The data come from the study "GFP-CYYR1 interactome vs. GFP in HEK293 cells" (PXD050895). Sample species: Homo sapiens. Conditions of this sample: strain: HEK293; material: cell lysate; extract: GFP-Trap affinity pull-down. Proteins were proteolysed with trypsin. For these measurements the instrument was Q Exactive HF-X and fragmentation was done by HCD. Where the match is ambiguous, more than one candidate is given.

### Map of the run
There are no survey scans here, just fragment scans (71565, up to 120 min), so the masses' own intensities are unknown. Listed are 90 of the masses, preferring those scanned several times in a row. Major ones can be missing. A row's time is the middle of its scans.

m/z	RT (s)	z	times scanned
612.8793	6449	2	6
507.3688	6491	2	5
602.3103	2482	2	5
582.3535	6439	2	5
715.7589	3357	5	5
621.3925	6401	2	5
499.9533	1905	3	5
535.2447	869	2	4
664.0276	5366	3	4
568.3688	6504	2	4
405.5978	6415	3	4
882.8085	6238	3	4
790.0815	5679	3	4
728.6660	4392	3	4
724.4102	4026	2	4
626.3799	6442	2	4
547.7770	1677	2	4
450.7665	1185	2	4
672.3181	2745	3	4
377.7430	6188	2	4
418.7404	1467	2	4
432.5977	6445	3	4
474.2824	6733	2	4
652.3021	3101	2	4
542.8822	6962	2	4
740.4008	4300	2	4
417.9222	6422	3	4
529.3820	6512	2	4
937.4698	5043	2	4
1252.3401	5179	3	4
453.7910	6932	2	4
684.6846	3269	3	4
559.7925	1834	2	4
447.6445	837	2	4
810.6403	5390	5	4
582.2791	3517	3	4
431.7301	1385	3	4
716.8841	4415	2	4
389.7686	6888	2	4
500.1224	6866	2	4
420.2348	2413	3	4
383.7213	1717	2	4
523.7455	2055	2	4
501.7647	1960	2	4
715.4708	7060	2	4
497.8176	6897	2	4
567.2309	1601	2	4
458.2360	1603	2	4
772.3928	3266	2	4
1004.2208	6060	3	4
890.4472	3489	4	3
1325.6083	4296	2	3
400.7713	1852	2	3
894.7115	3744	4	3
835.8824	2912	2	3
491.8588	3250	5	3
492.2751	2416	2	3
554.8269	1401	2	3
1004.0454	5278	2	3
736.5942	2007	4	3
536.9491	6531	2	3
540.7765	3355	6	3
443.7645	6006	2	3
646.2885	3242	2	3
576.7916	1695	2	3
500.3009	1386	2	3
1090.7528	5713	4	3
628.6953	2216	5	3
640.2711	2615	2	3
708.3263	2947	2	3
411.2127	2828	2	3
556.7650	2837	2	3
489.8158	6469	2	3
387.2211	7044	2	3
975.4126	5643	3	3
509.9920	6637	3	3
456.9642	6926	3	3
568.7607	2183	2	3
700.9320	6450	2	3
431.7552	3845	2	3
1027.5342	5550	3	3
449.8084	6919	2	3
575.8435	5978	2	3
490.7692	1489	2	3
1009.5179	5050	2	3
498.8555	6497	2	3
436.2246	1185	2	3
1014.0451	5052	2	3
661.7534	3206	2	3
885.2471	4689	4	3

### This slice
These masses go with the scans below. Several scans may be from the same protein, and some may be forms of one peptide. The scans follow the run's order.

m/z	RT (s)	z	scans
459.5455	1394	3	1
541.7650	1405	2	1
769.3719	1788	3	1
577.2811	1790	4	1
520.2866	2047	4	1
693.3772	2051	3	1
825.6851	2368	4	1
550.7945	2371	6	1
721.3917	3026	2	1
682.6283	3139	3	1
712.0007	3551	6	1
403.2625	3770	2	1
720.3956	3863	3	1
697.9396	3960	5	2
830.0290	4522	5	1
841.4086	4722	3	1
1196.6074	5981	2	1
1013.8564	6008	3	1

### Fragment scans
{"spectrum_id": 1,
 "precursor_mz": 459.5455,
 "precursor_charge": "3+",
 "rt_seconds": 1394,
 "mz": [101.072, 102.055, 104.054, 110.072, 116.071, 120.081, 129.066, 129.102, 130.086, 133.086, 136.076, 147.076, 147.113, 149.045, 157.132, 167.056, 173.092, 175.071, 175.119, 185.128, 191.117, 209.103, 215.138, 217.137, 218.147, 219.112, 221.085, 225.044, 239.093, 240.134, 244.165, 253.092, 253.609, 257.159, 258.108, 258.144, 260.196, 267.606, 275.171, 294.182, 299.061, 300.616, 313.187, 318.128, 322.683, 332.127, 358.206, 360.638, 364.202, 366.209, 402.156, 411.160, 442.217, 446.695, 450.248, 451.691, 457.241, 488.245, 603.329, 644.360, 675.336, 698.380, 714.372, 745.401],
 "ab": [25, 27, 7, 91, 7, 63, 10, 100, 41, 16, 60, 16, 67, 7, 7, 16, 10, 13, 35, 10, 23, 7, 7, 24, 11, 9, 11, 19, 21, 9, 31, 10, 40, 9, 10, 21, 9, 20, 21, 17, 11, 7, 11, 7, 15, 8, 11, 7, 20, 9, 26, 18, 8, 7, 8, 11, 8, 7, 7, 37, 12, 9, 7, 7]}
Peptide: HDGSHEGTVYFK (secure, 99%)
Annotated peaks: 147.113 y(1), 294.182 y(2), 457.241 y(3), 714.372 y(6), 253.092 b(2), 267.606 b(5)++, 332.127 b(6)++, 360.638 b(7)++, 411.160 b(8)++, 129.102 y(1)-H2O, 130.086 y(1)-NH3, 402.156 b(8)-H2O++, 451.691 b(9)-H2O++, 240.134 int. GTV-H2O, 258.144 int. GTV, 102.055 imm(E), 110.072 imm(H), 120.081 imm(F), 136.076 imm(Y)

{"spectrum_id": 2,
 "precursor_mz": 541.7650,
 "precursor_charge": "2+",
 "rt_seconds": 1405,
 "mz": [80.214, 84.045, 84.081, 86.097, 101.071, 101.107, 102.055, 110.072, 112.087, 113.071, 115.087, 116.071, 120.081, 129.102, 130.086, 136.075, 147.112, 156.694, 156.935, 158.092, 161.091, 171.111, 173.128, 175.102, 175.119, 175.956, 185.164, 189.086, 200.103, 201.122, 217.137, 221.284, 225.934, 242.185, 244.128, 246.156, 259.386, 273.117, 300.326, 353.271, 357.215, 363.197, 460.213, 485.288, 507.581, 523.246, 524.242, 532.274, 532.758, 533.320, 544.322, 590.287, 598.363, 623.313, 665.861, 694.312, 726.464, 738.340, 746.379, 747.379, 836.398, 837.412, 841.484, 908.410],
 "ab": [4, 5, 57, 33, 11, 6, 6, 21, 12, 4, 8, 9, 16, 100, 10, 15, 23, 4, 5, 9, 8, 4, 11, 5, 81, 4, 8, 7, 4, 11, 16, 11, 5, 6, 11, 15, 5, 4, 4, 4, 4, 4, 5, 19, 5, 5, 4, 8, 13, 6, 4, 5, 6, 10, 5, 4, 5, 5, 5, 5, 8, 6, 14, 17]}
Peptide: STRDFSVDR (secure, 99%)
Annotated peaks: 175.119 y(1), 623.313 y(5), 738.340 y(6), 189.086 b(2), 460.213 b(4), 694.312 b(6), 908.410 b(8), 158.092 y(1)-NH3, 273.117 y(2)-NH3, 161.091 a(2), 532.758 parent-H2O++, 112.087 imm(R-NH3), 120.081 imm(F)

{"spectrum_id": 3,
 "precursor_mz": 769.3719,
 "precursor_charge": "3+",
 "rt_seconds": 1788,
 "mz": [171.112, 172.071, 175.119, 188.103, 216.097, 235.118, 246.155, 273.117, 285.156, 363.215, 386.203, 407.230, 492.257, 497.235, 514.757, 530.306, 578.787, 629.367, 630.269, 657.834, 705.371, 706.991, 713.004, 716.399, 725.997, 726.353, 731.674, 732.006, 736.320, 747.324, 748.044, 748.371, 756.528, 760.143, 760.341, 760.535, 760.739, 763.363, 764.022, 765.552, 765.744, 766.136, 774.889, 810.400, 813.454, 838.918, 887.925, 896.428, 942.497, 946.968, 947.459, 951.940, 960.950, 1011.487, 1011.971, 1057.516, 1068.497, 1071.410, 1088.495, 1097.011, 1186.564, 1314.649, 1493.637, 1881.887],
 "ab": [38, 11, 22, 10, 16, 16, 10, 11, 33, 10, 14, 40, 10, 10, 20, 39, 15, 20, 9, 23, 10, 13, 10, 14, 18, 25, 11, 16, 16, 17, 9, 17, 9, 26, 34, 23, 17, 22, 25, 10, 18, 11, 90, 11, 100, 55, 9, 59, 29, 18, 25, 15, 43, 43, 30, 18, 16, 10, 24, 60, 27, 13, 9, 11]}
Peptide: IGNTEDGAPHKEDEPSVGQVAR (secure, 99%)
Annotated peaks: 175.119 y(1), 246.155 y(2), 530.306 y(5), 629.367 y(6), 716.399 y(7), 813.454 y(8), 407.230 y(8)++, 942.497 y(9), 1057.516 y(10), 1186.564 y(11), 1314.649 y(12), 657.834 y(12)++, 726.353 y(13)++, 774.889 y(14)++, 810.400 y(15)++, 838.918 y(16)++, 896.428 y(17)++, 960.950 y(18)++, 1011.487 y(19)++, 1068.497 y(20)++, 1097.011 y(21)++, 731.674 y(21)+++, 171.112 b(2), 285.156 b(3), 386.203 b(4), 630.269 b(6), 1493.637 b(14), 747.324 b(14)++, 887.925 y(17)-NH3++, 951.940 y(18)-H2O++, 1088.495 y(21)-NH3++, 497.235 b(5)-H2O, 763.363 parent-H2O+++, 172.071 int. GN, 188.103 int. NT-CO, 216.097 int. NT, 235.118 int. PH, 273.117 int. GNT, 363.215 int. PHK, 492.257 int. PHKE, 736.320 int. PHKEDE, 732.006 y(21)+++ isotope

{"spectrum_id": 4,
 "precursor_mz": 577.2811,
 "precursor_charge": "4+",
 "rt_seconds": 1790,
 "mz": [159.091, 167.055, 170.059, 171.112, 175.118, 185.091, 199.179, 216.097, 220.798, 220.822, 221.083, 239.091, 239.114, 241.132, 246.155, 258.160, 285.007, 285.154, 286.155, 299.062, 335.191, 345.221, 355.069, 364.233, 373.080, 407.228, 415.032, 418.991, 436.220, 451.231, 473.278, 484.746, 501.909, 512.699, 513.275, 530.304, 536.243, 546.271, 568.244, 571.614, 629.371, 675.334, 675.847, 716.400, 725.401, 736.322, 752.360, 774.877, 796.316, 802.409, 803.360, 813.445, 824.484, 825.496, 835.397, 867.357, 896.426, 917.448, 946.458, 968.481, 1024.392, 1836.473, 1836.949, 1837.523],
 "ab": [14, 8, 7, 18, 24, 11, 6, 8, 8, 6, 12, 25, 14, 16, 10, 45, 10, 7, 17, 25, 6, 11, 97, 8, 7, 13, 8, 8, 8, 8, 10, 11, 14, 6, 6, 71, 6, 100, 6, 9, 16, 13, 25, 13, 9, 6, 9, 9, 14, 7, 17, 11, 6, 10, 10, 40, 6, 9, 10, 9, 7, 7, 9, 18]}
The same neutral mass as scan 3, at another charge and at about the same time. Shared peaks include scan 3's y(2), y(5), y(6), y(7), y(8), y(8)++, y(14)++ and y(17)++.
Peptide: IGNTEDGAPHKEDEPSVGQVAR (secure, 99%)
Annotated peaks: 175.118 y(1), 246.155 y(2), 345.221 y(3), 473.278 y(4), 530.304 y(5), 629.371 y(6), 716.400 y(7), 813.445 y(8), 407.228 y(8)++, 774.877 y(14)++, 896.426 y(17)++, 171.112 b(2), 285.154 b(3), 513.275 y(5)-NH3, 736.322 int. PHKEDE

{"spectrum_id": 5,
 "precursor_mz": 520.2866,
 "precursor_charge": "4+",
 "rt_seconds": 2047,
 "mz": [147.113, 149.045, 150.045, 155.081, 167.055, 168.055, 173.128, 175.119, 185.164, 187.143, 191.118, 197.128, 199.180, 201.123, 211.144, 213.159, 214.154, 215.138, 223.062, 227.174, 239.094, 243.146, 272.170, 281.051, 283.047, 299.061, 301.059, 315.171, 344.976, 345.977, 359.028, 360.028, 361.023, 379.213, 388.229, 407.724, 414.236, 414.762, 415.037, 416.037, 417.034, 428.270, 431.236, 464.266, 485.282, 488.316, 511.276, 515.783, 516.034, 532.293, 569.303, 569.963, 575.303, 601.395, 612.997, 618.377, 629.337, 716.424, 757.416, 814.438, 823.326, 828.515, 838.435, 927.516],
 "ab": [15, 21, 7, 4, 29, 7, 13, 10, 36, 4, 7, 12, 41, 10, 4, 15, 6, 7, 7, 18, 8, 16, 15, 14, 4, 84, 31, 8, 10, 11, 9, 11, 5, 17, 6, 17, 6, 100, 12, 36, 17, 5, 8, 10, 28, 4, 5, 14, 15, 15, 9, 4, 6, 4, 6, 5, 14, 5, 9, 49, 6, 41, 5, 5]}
Peptide: QLIEAHEQGKDIDLNKVK (probable, 90%)
Annotated peaks: 147.113 y(1), 488.316 y(4), 601.395 y(5), 716.424 y(6), 532.293 y(14)+++, 575.303 y(15)+++, 612.997 y(16)+++, 927.516 y(8)-NH3, 464.266 y(8)-NH3++, 214.154 a(2), 515.783 parent-H2O++++, 516.034 parent-NH3++++

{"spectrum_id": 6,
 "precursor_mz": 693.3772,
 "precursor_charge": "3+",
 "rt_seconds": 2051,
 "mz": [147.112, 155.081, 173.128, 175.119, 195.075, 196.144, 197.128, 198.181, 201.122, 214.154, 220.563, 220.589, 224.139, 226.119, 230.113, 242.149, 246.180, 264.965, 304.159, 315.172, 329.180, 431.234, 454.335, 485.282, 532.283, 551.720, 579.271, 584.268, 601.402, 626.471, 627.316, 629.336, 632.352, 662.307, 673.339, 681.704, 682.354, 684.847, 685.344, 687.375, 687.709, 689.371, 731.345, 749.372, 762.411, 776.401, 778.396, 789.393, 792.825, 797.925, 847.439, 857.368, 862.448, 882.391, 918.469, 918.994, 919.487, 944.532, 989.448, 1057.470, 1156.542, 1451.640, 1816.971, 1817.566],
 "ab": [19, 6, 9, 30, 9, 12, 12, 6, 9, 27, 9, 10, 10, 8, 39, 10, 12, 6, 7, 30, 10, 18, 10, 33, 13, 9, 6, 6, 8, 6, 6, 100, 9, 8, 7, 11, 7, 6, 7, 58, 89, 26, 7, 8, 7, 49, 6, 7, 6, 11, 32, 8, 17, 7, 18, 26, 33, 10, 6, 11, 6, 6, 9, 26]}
Peptide: QLIEAHEQGKDIDLNKVK (probable, 90%)
Annotated peaks: 147.112 y(1), 246.180 y(2), 601.402 y(5), 944.532 y(8), 762.411 y(13)++, 797.925 y(14)++, 862.448 y(15)++, 918.994 y(16)++, 242.149 b(2), 224.139 b(2)-H2O, 673.339 b(12)-NH3++, 214.154 a(2), 687.375 parent-H2O+++, 687.709 parent-H2O+++ isotope, 919.487 y(16)++ isotope

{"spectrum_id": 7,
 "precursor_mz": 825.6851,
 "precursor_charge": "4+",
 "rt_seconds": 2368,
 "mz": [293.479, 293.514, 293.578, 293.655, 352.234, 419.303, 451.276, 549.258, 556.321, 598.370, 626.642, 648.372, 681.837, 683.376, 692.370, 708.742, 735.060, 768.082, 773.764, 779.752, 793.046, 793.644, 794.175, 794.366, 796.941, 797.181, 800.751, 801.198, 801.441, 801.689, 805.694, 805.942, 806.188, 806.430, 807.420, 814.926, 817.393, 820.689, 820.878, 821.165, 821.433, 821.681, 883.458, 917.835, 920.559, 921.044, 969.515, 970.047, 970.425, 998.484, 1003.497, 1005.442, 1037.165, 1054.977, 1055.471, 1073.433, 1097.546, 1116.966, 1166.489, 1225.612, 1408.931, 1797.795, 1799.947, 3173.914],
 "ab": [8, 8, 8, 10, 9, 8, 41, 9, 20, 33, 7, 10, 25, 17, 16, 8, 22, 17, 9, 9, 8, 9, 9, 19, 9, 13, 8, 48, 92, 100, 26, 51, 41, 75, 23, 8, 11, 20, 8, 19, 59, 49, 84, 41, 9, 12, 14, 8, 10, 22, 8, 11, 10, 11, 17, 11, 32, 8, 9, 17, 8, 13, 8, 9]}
Peptide: KPRS[Phospho]PPRALVLPHIASHHQVDPTEPVGGAR (favoured, 70%)
Annotated peaks: 556.321 y(6), 883.458 y(9), 998.484 y(10), 1097.546 y(11), 1225.612 y(12), 681.837 y(13)++, 917.835 y(26)+++, 549.258 b(4), 648.372 b(11)++, 969.515 b(17)++, 692.370 b(18)+++, 735.060 b(19)+++, 768.082 b(20)+++, 806.430 b(21)+++, 820.878 y(16)-NH3++, 451.276 b(4)-H3PO4, 920.559 b(17)-H3PO4++, 801.198 parent-H3PO4++++, 821.165 parent-H2O++++, 821.433 parent-NH3++++, 821.681 parent-NH3++++ isotope

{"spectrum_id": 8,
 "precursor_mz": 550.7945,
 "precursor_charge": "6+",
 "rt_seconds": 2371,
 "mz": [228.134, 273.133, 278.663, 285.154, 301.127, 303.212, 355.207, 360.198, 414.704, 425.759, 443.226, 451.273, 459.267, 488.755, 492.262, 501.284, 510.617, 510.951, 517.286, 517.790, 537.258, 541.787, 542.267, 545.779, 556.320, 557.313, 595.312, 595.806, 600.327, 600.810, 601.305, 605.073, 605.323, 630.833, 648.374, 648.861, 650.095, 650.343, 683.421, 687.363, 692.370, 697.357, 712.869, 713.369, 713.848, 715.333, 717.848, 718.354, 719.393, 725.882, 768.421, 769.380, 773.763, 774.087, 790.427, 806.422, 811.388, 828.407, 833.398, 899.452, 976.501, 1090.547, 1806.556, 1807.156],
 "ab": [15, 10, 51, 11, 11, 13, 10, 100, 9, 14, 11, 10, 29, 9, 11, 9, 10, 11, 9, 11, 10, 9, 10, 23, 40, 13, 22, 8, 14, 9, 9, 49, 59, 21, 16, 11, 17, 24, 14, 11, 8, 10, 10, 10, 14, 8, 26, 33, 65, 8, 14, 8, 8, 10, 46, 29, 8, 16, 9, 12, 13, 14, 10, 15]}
Peptide: KPRS[Phospho]PPRALVLPHIASHHQVDPTEPVGGAR (favoured, 70%)
Annotated peaks: 360.198 y(4), 459.267 y(5), 556.320 y(6), 278.663 y(6)++, 899.452 b(7), 648.374 b(11)++, 510.617 b(13)+++, 692.370 b(18)+++, 806.422 b(21)+++, 769.380 y(8)-NH3, 451.273 b(4)-H3PO4, 285.154 int. VGGA, 510.951 b(13)+++ isotope

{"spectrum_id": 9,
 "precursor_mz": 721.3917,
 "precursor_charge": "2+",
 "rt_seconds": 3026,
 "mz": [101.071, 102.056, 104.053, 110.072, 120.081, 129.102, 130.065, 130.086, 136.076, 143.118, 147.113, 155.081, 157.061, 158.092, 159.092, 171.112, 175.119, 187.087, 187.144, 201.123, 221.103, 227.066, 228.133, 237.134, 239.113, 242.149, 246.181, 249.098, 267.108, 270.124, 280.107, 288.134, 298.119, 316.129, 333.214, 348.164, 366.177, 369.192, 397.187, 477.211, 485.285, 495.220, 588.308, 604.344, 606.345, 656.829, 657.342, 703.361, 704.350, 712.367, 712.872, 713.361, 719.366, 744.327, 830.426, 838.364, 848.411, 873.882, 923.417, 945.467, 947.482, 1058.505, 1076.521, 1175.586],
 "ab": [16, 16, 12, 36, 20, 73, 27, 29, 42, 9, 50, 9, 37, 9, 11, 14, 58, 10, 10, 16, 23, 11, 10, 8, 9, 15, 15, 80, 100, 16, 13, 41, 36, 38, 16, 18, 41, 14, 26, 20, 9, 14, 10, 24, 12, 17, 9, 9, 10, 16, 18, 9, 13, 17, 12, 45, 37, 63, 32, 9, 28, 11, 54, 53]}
Peptide: GAIVRDLENLGER (probable, 90%)
Annotated peaks: 175.119 y(1), 588.308 y(5), 830.426 y(7), 945.467 y(8), 242.149 b(3), 158.092 y(1)-NH3, 101.071 a(2), 712.872 parent-NH3++, 102.056 imm(E)

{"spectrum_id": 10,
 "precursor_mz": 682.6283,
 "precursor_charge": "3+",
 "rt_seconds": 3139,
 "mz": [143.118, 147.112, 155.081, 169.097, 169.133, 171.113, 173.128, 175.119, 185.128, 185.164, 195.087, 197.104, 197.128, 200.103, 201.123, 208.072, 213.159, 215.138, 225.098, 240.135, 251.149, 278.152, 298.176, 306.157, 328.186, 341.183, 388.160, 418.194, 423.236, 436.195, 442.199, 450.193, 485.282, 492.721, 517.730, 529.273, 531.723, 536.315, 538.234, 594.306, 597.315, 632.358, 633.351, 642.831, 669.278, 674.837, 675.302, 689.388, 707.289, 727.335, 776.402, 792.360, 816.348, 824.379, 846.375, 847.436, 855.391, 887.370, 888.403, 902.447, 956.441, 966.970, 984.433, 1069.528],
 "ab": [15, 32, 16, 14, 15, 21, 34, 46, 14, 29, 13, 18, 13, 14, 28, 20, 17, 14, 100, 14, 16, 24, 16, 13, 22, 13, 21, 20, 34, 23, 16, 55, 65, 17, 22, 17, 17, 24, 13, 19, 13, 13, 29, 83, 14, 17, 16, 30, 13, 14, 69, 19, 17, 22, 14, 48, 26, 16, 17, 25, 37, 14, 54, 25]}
Peptide: SHYLM[Oxidation]HNYPAFMMEMK (secure, 99%)
Annotated peaks: 147.112 y(1), 278.152 y(2), 538.234 y(4), 669.278 y(5), 816.348 y(6), 984.433 y(8), 492.721 y(8)++, 225.098 b(2), 388.160 b(3), 450.193 b(7)++, 531.723 b(8)++, 197.104 a(2), 707.289 int. PAFMME

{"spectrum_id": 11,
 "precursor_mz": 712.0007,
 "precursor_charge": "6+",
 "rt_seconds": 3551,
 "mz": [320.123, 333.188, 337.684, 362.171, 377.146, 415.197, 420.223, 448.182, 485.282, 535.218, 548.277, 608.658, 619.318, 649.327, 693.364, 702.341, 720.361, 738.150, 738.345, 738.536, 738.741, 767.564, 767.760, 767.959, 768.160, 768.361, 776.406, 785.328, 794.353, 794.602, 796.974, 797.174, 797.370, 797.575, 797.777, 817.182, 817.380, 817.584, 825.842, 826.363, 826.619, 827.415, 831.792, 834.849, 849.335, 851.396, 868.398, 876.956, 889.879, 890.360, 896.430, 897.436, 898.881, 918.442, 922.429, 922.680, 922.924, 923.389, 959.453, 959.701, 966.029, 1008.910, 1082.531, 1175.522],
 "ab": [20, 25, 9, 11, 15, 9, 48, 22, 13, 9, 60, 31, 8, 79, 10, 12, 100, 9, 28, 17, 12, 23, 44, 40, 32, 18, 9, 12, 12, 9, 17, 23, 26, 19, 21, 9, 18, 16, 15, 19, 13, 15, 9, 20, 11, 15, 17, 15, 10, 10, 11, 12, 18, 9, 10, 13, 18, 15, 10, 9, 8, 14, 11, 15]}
Peptide: no confident match

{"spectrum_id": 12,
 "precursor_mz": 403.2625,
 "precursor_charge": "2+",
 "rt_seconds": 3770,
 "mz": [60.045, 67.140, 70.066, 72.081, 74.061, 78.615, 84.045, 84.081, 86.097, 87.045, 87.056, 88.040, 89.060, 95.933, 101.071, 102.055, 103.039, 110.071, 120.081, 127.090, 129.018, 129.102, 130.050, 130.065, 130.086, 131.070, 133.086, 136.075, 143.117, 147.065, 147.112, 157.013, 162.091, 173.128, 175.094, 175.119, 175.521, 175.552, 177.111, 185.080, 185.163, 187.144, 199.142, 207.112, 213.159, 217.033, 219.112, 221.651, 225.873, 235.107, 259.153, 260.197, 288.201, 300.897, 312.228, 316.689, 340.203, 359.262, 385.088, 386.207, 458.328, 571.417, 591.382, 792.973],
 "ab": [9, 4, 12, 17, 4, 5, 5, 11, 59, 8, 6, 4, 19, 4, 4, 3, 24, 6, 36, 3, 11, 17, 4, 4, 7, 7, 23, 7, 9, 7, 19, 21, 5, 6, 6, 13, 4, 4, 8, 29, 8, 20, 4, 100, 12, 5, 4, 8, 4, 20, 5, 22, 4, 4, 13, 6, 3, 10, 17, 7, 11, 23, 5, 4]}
Peptide: SFLVVLK (secure, 99%)
Annotated peaks: 147.112 y(1), 260.197 y(2), 359.262 y(3), 458.328 y(4), 571.417 y(5), 235.107 b(2), 129.102 y(1)-H2O, 130.086 y(1)-NH3, 60.045 a(1), 207.112 a(2), 185.163 int. LV-CO, 199.142 int. VV, 213.159 int. LV, 312.228 int. LVV, 72.081 imm(V), 84.081 imm(K-NH3), 86.097 imm(L/I), 120.081 imm(F)

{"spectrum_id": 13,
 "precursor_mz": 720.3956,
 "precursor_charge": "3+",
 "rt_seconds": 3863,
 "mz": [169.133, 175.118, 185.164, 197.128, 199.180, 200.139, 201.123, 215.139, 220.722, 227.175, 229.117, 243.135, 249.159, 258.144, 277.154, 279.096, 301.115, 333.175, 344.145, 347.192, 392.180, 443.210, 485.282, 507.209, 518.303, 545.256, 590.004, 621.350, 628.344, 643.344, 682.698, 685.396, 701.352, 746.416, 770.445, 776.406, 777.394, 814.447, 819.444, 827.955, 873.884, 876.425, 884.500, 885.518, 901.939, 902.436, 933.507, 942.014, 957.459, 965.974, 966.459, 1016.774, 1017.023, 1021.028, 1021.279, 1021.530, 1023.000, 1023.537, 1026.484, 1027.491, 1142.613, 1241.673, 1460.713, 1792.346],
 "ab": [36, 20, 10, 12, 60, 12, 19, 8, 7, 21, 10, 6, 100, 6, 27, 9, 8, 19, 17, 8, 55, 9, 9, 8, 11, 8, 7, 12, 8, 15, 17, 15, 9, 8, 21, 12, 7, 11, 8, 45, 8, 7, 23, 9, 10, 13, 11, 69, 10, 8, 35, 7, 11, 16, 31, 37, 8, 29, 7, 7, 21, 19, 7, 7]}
Peptide: LYDIDVAKVNTLIRPDGEK (secure, 99%)
Annotated peaks: 333.175 y(3), 545.256 y(5), 701.352 y(6), 814.447 y(7), 1142.613 y(10), 1241.673 y(11), 621.350 y(11)++, 685.396 y(12)++, 770.445 y(14)++, 827.955 y(15)++, 884.500 y(16)++, 590.004 y(16)+++, 942.014 y(17)++, 628.344 y(17)+++, 1023.537 y(18)++, 682.698 y(18)+++, 277.154 b(2), 392.180 b(3), 258.144 y(2)-H2O, 819.444 y(15)-NH3++, 933.507 b(17)-H2O++, 249.159 a(2), 197.128 int. TL-H2O, 199.180 int. LI-CO, 200.139 int. AK, 201.123 int. DI-CO, 215.139 int. TL, 227.175 int. LI, 229.117 int. DI, 279.096 int. YD, 344.145 int. DID, 443.210 int. DIDV, 507.209 int. YDID

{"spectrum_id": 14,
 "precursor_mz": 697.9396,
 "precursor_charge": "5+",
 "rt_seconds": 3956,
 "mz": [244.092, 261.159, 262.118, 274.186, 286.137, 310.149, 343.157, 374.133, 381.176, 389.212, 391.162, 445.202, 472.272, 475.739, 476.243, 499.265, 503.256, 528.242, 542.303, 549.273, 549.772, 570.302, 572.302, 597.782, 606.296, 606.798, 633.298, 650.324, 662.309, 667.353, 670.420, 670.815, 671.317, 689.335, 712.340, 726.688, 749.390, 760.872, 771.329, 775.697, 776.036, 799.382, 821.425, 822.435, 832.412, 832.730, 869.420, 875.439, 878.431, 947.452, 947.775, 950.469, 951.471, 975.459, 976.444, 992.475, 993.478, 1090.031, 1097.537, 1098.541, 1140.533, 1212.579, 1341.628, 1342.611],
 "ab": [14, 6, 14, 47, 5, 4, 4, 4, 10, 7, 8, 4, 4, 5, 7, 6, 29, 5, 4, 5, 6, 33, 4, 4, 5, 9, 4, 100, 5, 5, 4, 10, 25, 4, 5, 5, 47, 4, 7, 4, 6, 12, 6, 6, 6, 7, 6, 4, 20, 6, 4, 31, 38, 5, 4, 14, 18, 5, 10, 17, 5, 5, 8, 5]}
Peptide: MSTPPLAASGMAPGPFAGPQAQQAAREVNTASLCR selected as M+2 (uncertain, 45%); else ILNVPMSSQLAANHWNQQQAEQEERM[Oxidation]RMK selected as M+2 (outside chance, 10%); else MSTPPLAASGMAPGPFAGPQAQQAAREVN[Deamidated]TASLCR selected as M+1 (outside chance, 5%)
Annotated peaks, assuming the first: 549.273 y(5), 650.324 y(6), 992.475 y(9), 950.469 y(18)++, 633.298 y(6)-NH3, 286.137 int. STP, 343.157 int. EVN, 993.478 y(9) isotope

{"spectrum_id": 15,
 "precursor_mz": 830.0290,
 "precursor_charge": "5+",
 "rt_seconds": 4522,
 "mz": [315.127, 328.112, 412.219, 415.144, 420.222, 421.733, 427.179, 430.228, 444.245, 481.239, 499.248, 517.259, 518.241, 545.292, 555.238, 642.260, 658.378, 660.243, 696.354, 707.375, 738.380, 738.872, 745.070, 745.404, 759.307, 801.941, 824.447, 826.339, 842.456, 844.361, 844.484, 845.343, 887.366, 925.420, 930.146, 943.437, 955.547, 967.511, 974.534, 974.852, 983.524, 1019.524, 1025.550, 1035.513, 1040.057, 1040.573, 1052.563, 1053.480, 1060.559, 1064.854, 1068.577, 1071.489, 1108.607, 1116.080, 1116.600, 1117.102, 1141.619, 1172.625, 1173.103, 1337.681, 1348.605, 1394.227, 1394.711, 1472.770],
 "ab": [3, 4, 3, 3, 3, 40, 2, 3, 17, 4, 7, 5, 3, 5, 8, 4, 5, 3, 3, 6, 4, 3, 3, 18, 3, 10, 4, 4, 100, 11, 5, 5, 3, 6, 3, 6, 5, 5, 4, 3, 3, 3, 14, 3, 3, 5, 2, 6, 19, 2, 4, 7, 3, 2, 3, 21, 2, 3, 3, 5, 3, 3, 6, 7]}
Peptide: unknown

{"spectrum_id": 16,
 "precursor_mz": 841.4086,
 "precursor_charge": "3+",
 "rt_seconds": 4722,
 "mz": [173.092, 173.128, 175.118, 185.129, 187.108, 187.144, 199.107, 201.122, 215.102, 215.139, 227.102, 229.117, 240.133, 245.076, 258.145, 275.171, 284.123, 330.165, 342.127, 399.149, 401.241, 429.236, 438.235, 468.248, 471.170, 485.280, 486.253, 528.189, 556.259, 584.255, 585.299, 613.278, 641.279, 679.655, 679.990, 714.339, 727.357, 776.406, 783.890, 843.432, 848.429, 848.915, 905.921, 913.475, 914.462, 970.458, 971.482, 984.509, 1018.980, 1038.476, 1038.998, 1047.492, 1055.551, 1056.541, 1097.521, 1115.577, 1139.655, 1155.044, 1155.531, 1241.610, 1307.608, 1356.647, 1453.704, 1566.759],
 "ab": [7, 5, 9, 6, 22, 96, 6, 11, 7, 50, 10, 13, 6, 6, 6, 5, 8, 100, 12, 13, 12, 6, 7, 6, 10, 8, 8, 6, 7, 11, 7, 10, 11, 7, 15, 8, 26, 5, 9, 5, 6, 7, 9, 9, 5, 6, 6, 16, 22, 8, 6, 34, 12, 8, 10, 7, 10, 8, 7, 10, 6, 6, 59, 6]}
Peptide: TLDVGPEDELPDWAAAKEFYQK (secure, 99%)
Annotated peaks: 275.171 y(2), 438.235 y(3), 585.299 y(4), 714.339 y(5), 913.475 y(7), 984.509 y(8), 1055.551 y(9), 1241.610 y(10), 1356.647 y(11), 1453.704 y(12), 727.357 y(12)++, 783.890 y(13)++, 848.429 y(14)++, 905.921 y(15)++, 970.458 y(16)++, 1018.980 y(17)++, 1047.492 y(18)++, 215.139 b(2), 330.165 b(3), 429.236 b(4), 486.253 b(5), 258.145 y(2)-NH3, 1038.476 y(18)-H2O++, 1038.998 y(18)-NH3++, 468.248 b(5)-H2O, 187.144 a(2), 401.241 a(4), 187.108 int. DV-CO, 199.107 int. PE-CO, 201.122 int. LD-CO, 215.102 int. DV, 227.102 int. PE, 229.117 int. LD, 245.076 int. ED, 284.123 int. GPE, 342.127 int. PED, 399.149 int. GPED, 471.170 int. PEDE, 584.255 int. PEDEL

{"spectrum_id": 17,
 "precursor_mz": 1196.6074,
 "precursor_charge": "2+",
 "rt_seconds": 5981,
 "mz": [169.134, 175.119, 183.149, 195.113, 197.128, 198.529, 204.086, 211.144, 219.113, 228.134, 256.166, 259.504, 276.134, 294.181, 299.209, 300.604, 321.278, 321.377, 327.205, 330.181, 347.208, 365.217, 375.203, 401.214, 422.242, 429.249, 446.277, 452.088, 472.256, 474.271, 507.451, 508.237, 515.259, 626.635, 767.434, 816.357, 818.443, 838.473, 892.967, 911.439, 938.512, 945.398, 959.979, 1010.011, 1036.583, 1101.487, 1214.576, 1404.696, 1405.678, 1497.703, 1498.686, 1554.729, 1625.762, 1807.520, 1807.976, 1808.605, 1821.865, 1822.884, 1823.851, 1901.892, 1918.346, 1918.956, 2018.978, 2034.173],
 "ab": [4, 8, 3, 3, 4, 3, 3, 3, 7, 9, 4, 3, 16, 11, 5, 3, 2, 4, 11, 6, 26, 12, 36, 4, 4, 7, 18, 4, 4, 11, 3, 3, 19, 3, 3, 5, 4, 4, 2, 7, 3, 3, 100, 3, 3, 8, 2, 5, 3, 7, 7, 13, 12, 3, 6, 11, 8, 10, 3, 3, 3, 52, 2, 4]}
Peptide: FAGVVPPVAGPWLGVEWDNPER (secure, 99%)
Annotated peaks: 175.119 y(1), 401.214 y(3), 515.259 y(4), 816.357 y(6), 945.398 y(7), 1101.487 y(9), 1214.576 y(10), 1497.703 y(12), 1554.729 y(13), 1625.762 y(14), 1821.865 y(16), 911.439 y(16)++, 1918.956 y(17), 959.979 y(17)++, 219.113 b(2), 276.134 b(3), 375.203 b(4), 474.271 b(5), 767.434 b(8), 838.473 b(9), 1901.892 y(17)-NH3, 347.208 a(4), 446.277 a(5), 169.134 int. VP-CO, 195.113 int. PP, 197.128 int. VP, 228.134 int. AGV, 256.166 int. GVV, 294.181 int. VPP, 365.217 int. PPVA, 422.242 int. PPVAG

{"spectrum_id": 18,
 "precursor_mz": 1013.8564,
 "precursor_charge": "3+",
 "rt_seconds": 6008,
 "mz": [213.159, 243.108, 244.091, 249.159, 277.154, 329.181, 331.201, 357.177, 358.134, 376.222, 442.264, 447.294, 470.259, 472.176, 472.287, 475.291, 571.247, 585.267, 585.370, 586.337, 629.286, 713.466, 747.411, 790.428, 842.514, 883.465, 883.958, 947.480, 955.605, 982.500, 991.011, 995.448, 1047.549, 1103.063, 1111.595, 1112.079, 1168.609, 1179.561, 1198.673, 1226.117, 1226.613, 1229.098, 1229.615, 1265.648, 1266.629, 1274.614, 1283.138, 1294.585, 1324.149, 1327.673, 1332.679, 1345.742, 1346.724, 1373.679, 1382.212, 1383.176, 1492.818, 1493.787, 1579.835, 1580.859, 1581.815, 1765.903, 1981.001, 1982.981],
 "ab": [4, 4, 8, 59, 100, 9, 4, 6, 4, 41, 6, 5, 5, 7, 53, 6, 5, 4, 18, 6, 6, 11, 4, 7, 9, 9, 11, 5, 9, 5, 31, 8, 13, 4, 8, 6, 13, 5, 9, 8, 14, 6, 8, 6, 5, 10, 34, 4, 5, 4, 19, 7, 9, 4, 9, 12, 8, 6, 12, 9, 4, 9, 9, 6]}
Peptide: YLVVNDNQISQWSFFNELEKLPSLR (secure, 99%)
Annotated peaks: 472.287 y(4), 585.370 y(5), 713.466 y(6), 842.514 y(7), 955.605 y(8), 1198.673 y(10), 1345.742 y(11), 1492.818 y(12), 1579.835 y(13), 790.428 y(13)++, 1765.903 y(14), 883.465 y(14)++, 947.480 y(15)++, 1981.001 y(16), 991.011 y(16)++, 1047.549 y(17)++, 1111.595 y(18)++, 1168.609 y(19)++, 1226.117 y(20)++, 1283.138 y(21)++, 1332.679 y(22)++, 1382.212 y(23)++, 277.154 b(2), 376.222 b(3), 475.291 b(4), 1274.614 b(11), 982.500 y(16)-NH3++, 1103.063 y(18)-NH3++, 1373.679 y(23)-NH3++, 1324.149 b(22)-H2O++, 249.159 a(2), 447.294 a(4), 213.159 int. LV, 243.108 int. NQ, 244.091 int. NE, 329.181 int. QIS, 357.177 int. NEL, 358.134 int. DNQ, 472.176 int. NDNQ, 1226.613 y(20)++ isotope

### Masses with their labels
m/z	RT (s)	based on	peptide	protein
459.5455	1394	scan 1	HDGSHEGTVYFK	TBCE
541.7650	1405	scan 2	STRDFSVDR	PEG10
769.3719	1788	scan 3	IGNTEDGAPHKEDEPSVGQVAR	UBE2O
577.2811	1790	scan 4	IGNTEDGAPHKEDEPSVGQVAR	UBE2O
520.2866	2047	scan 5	QLIEAHEQGKDIDLNKVK	ELP3
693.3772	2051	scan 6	QLIEAHEQGKDIDLNKVK	ELP3
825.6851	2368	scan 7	KPRS[Phospho]PPRALVLPHIASHHQVDPTEPVGGAR (uncertain)	PEG10, if the peptide is right
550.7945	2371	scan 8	KPRS[Phospho]PPRALVLPHIASHHQVDPTEPVGGAR (uncertain)	PEG10, if the peptide is right
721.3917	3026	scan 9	GAIVRDLENLGER	MRPS6
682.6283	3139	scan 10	SHYLM[Oxidation]HNYPAFMMEMK	PEG10
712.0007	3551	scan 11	unknown	-
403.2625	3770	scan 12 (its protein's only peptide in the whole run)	SFLVVLK	TMC1 (or a close relative) (rests on one peptide)
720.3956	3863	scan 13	LYDIDVAKVNTLIRPDGEK	RPL23A
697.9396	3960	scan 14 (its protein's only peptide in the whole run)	MSTPPLAASGMAPGPFAGPQAQQAAREVNTASLCR selected as M+2 (only a guess)	MED30, if the peptide is right (rests on one peptide)
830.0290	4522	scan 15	unknown	-
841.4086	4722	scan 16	TLDVGPEDELPDWAAAKEFYQK	PHKG2
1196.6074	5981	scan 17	FAGVVPPVAGPWLGVEWDNPER	TBCE
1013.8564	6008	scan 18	YLVVNDNQISQWSFFNELEKLPSLR	TBCE

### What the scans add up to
- Scans 1, 17 and 18: 3 peptides of Tubulin-specific chaperone E (TBCE, Q15813). These scans cover residues 25-46, 49-60 and 311-335 of its 527 residues.
- Scans 2 and 10: 2 peptides of Retrotransposon-derived protein PEG10 (PEG10, Q86TG7). These scans cover residues 107-115 and 140-155 of its 708 residues. Scans 7 and 8 may belong here too.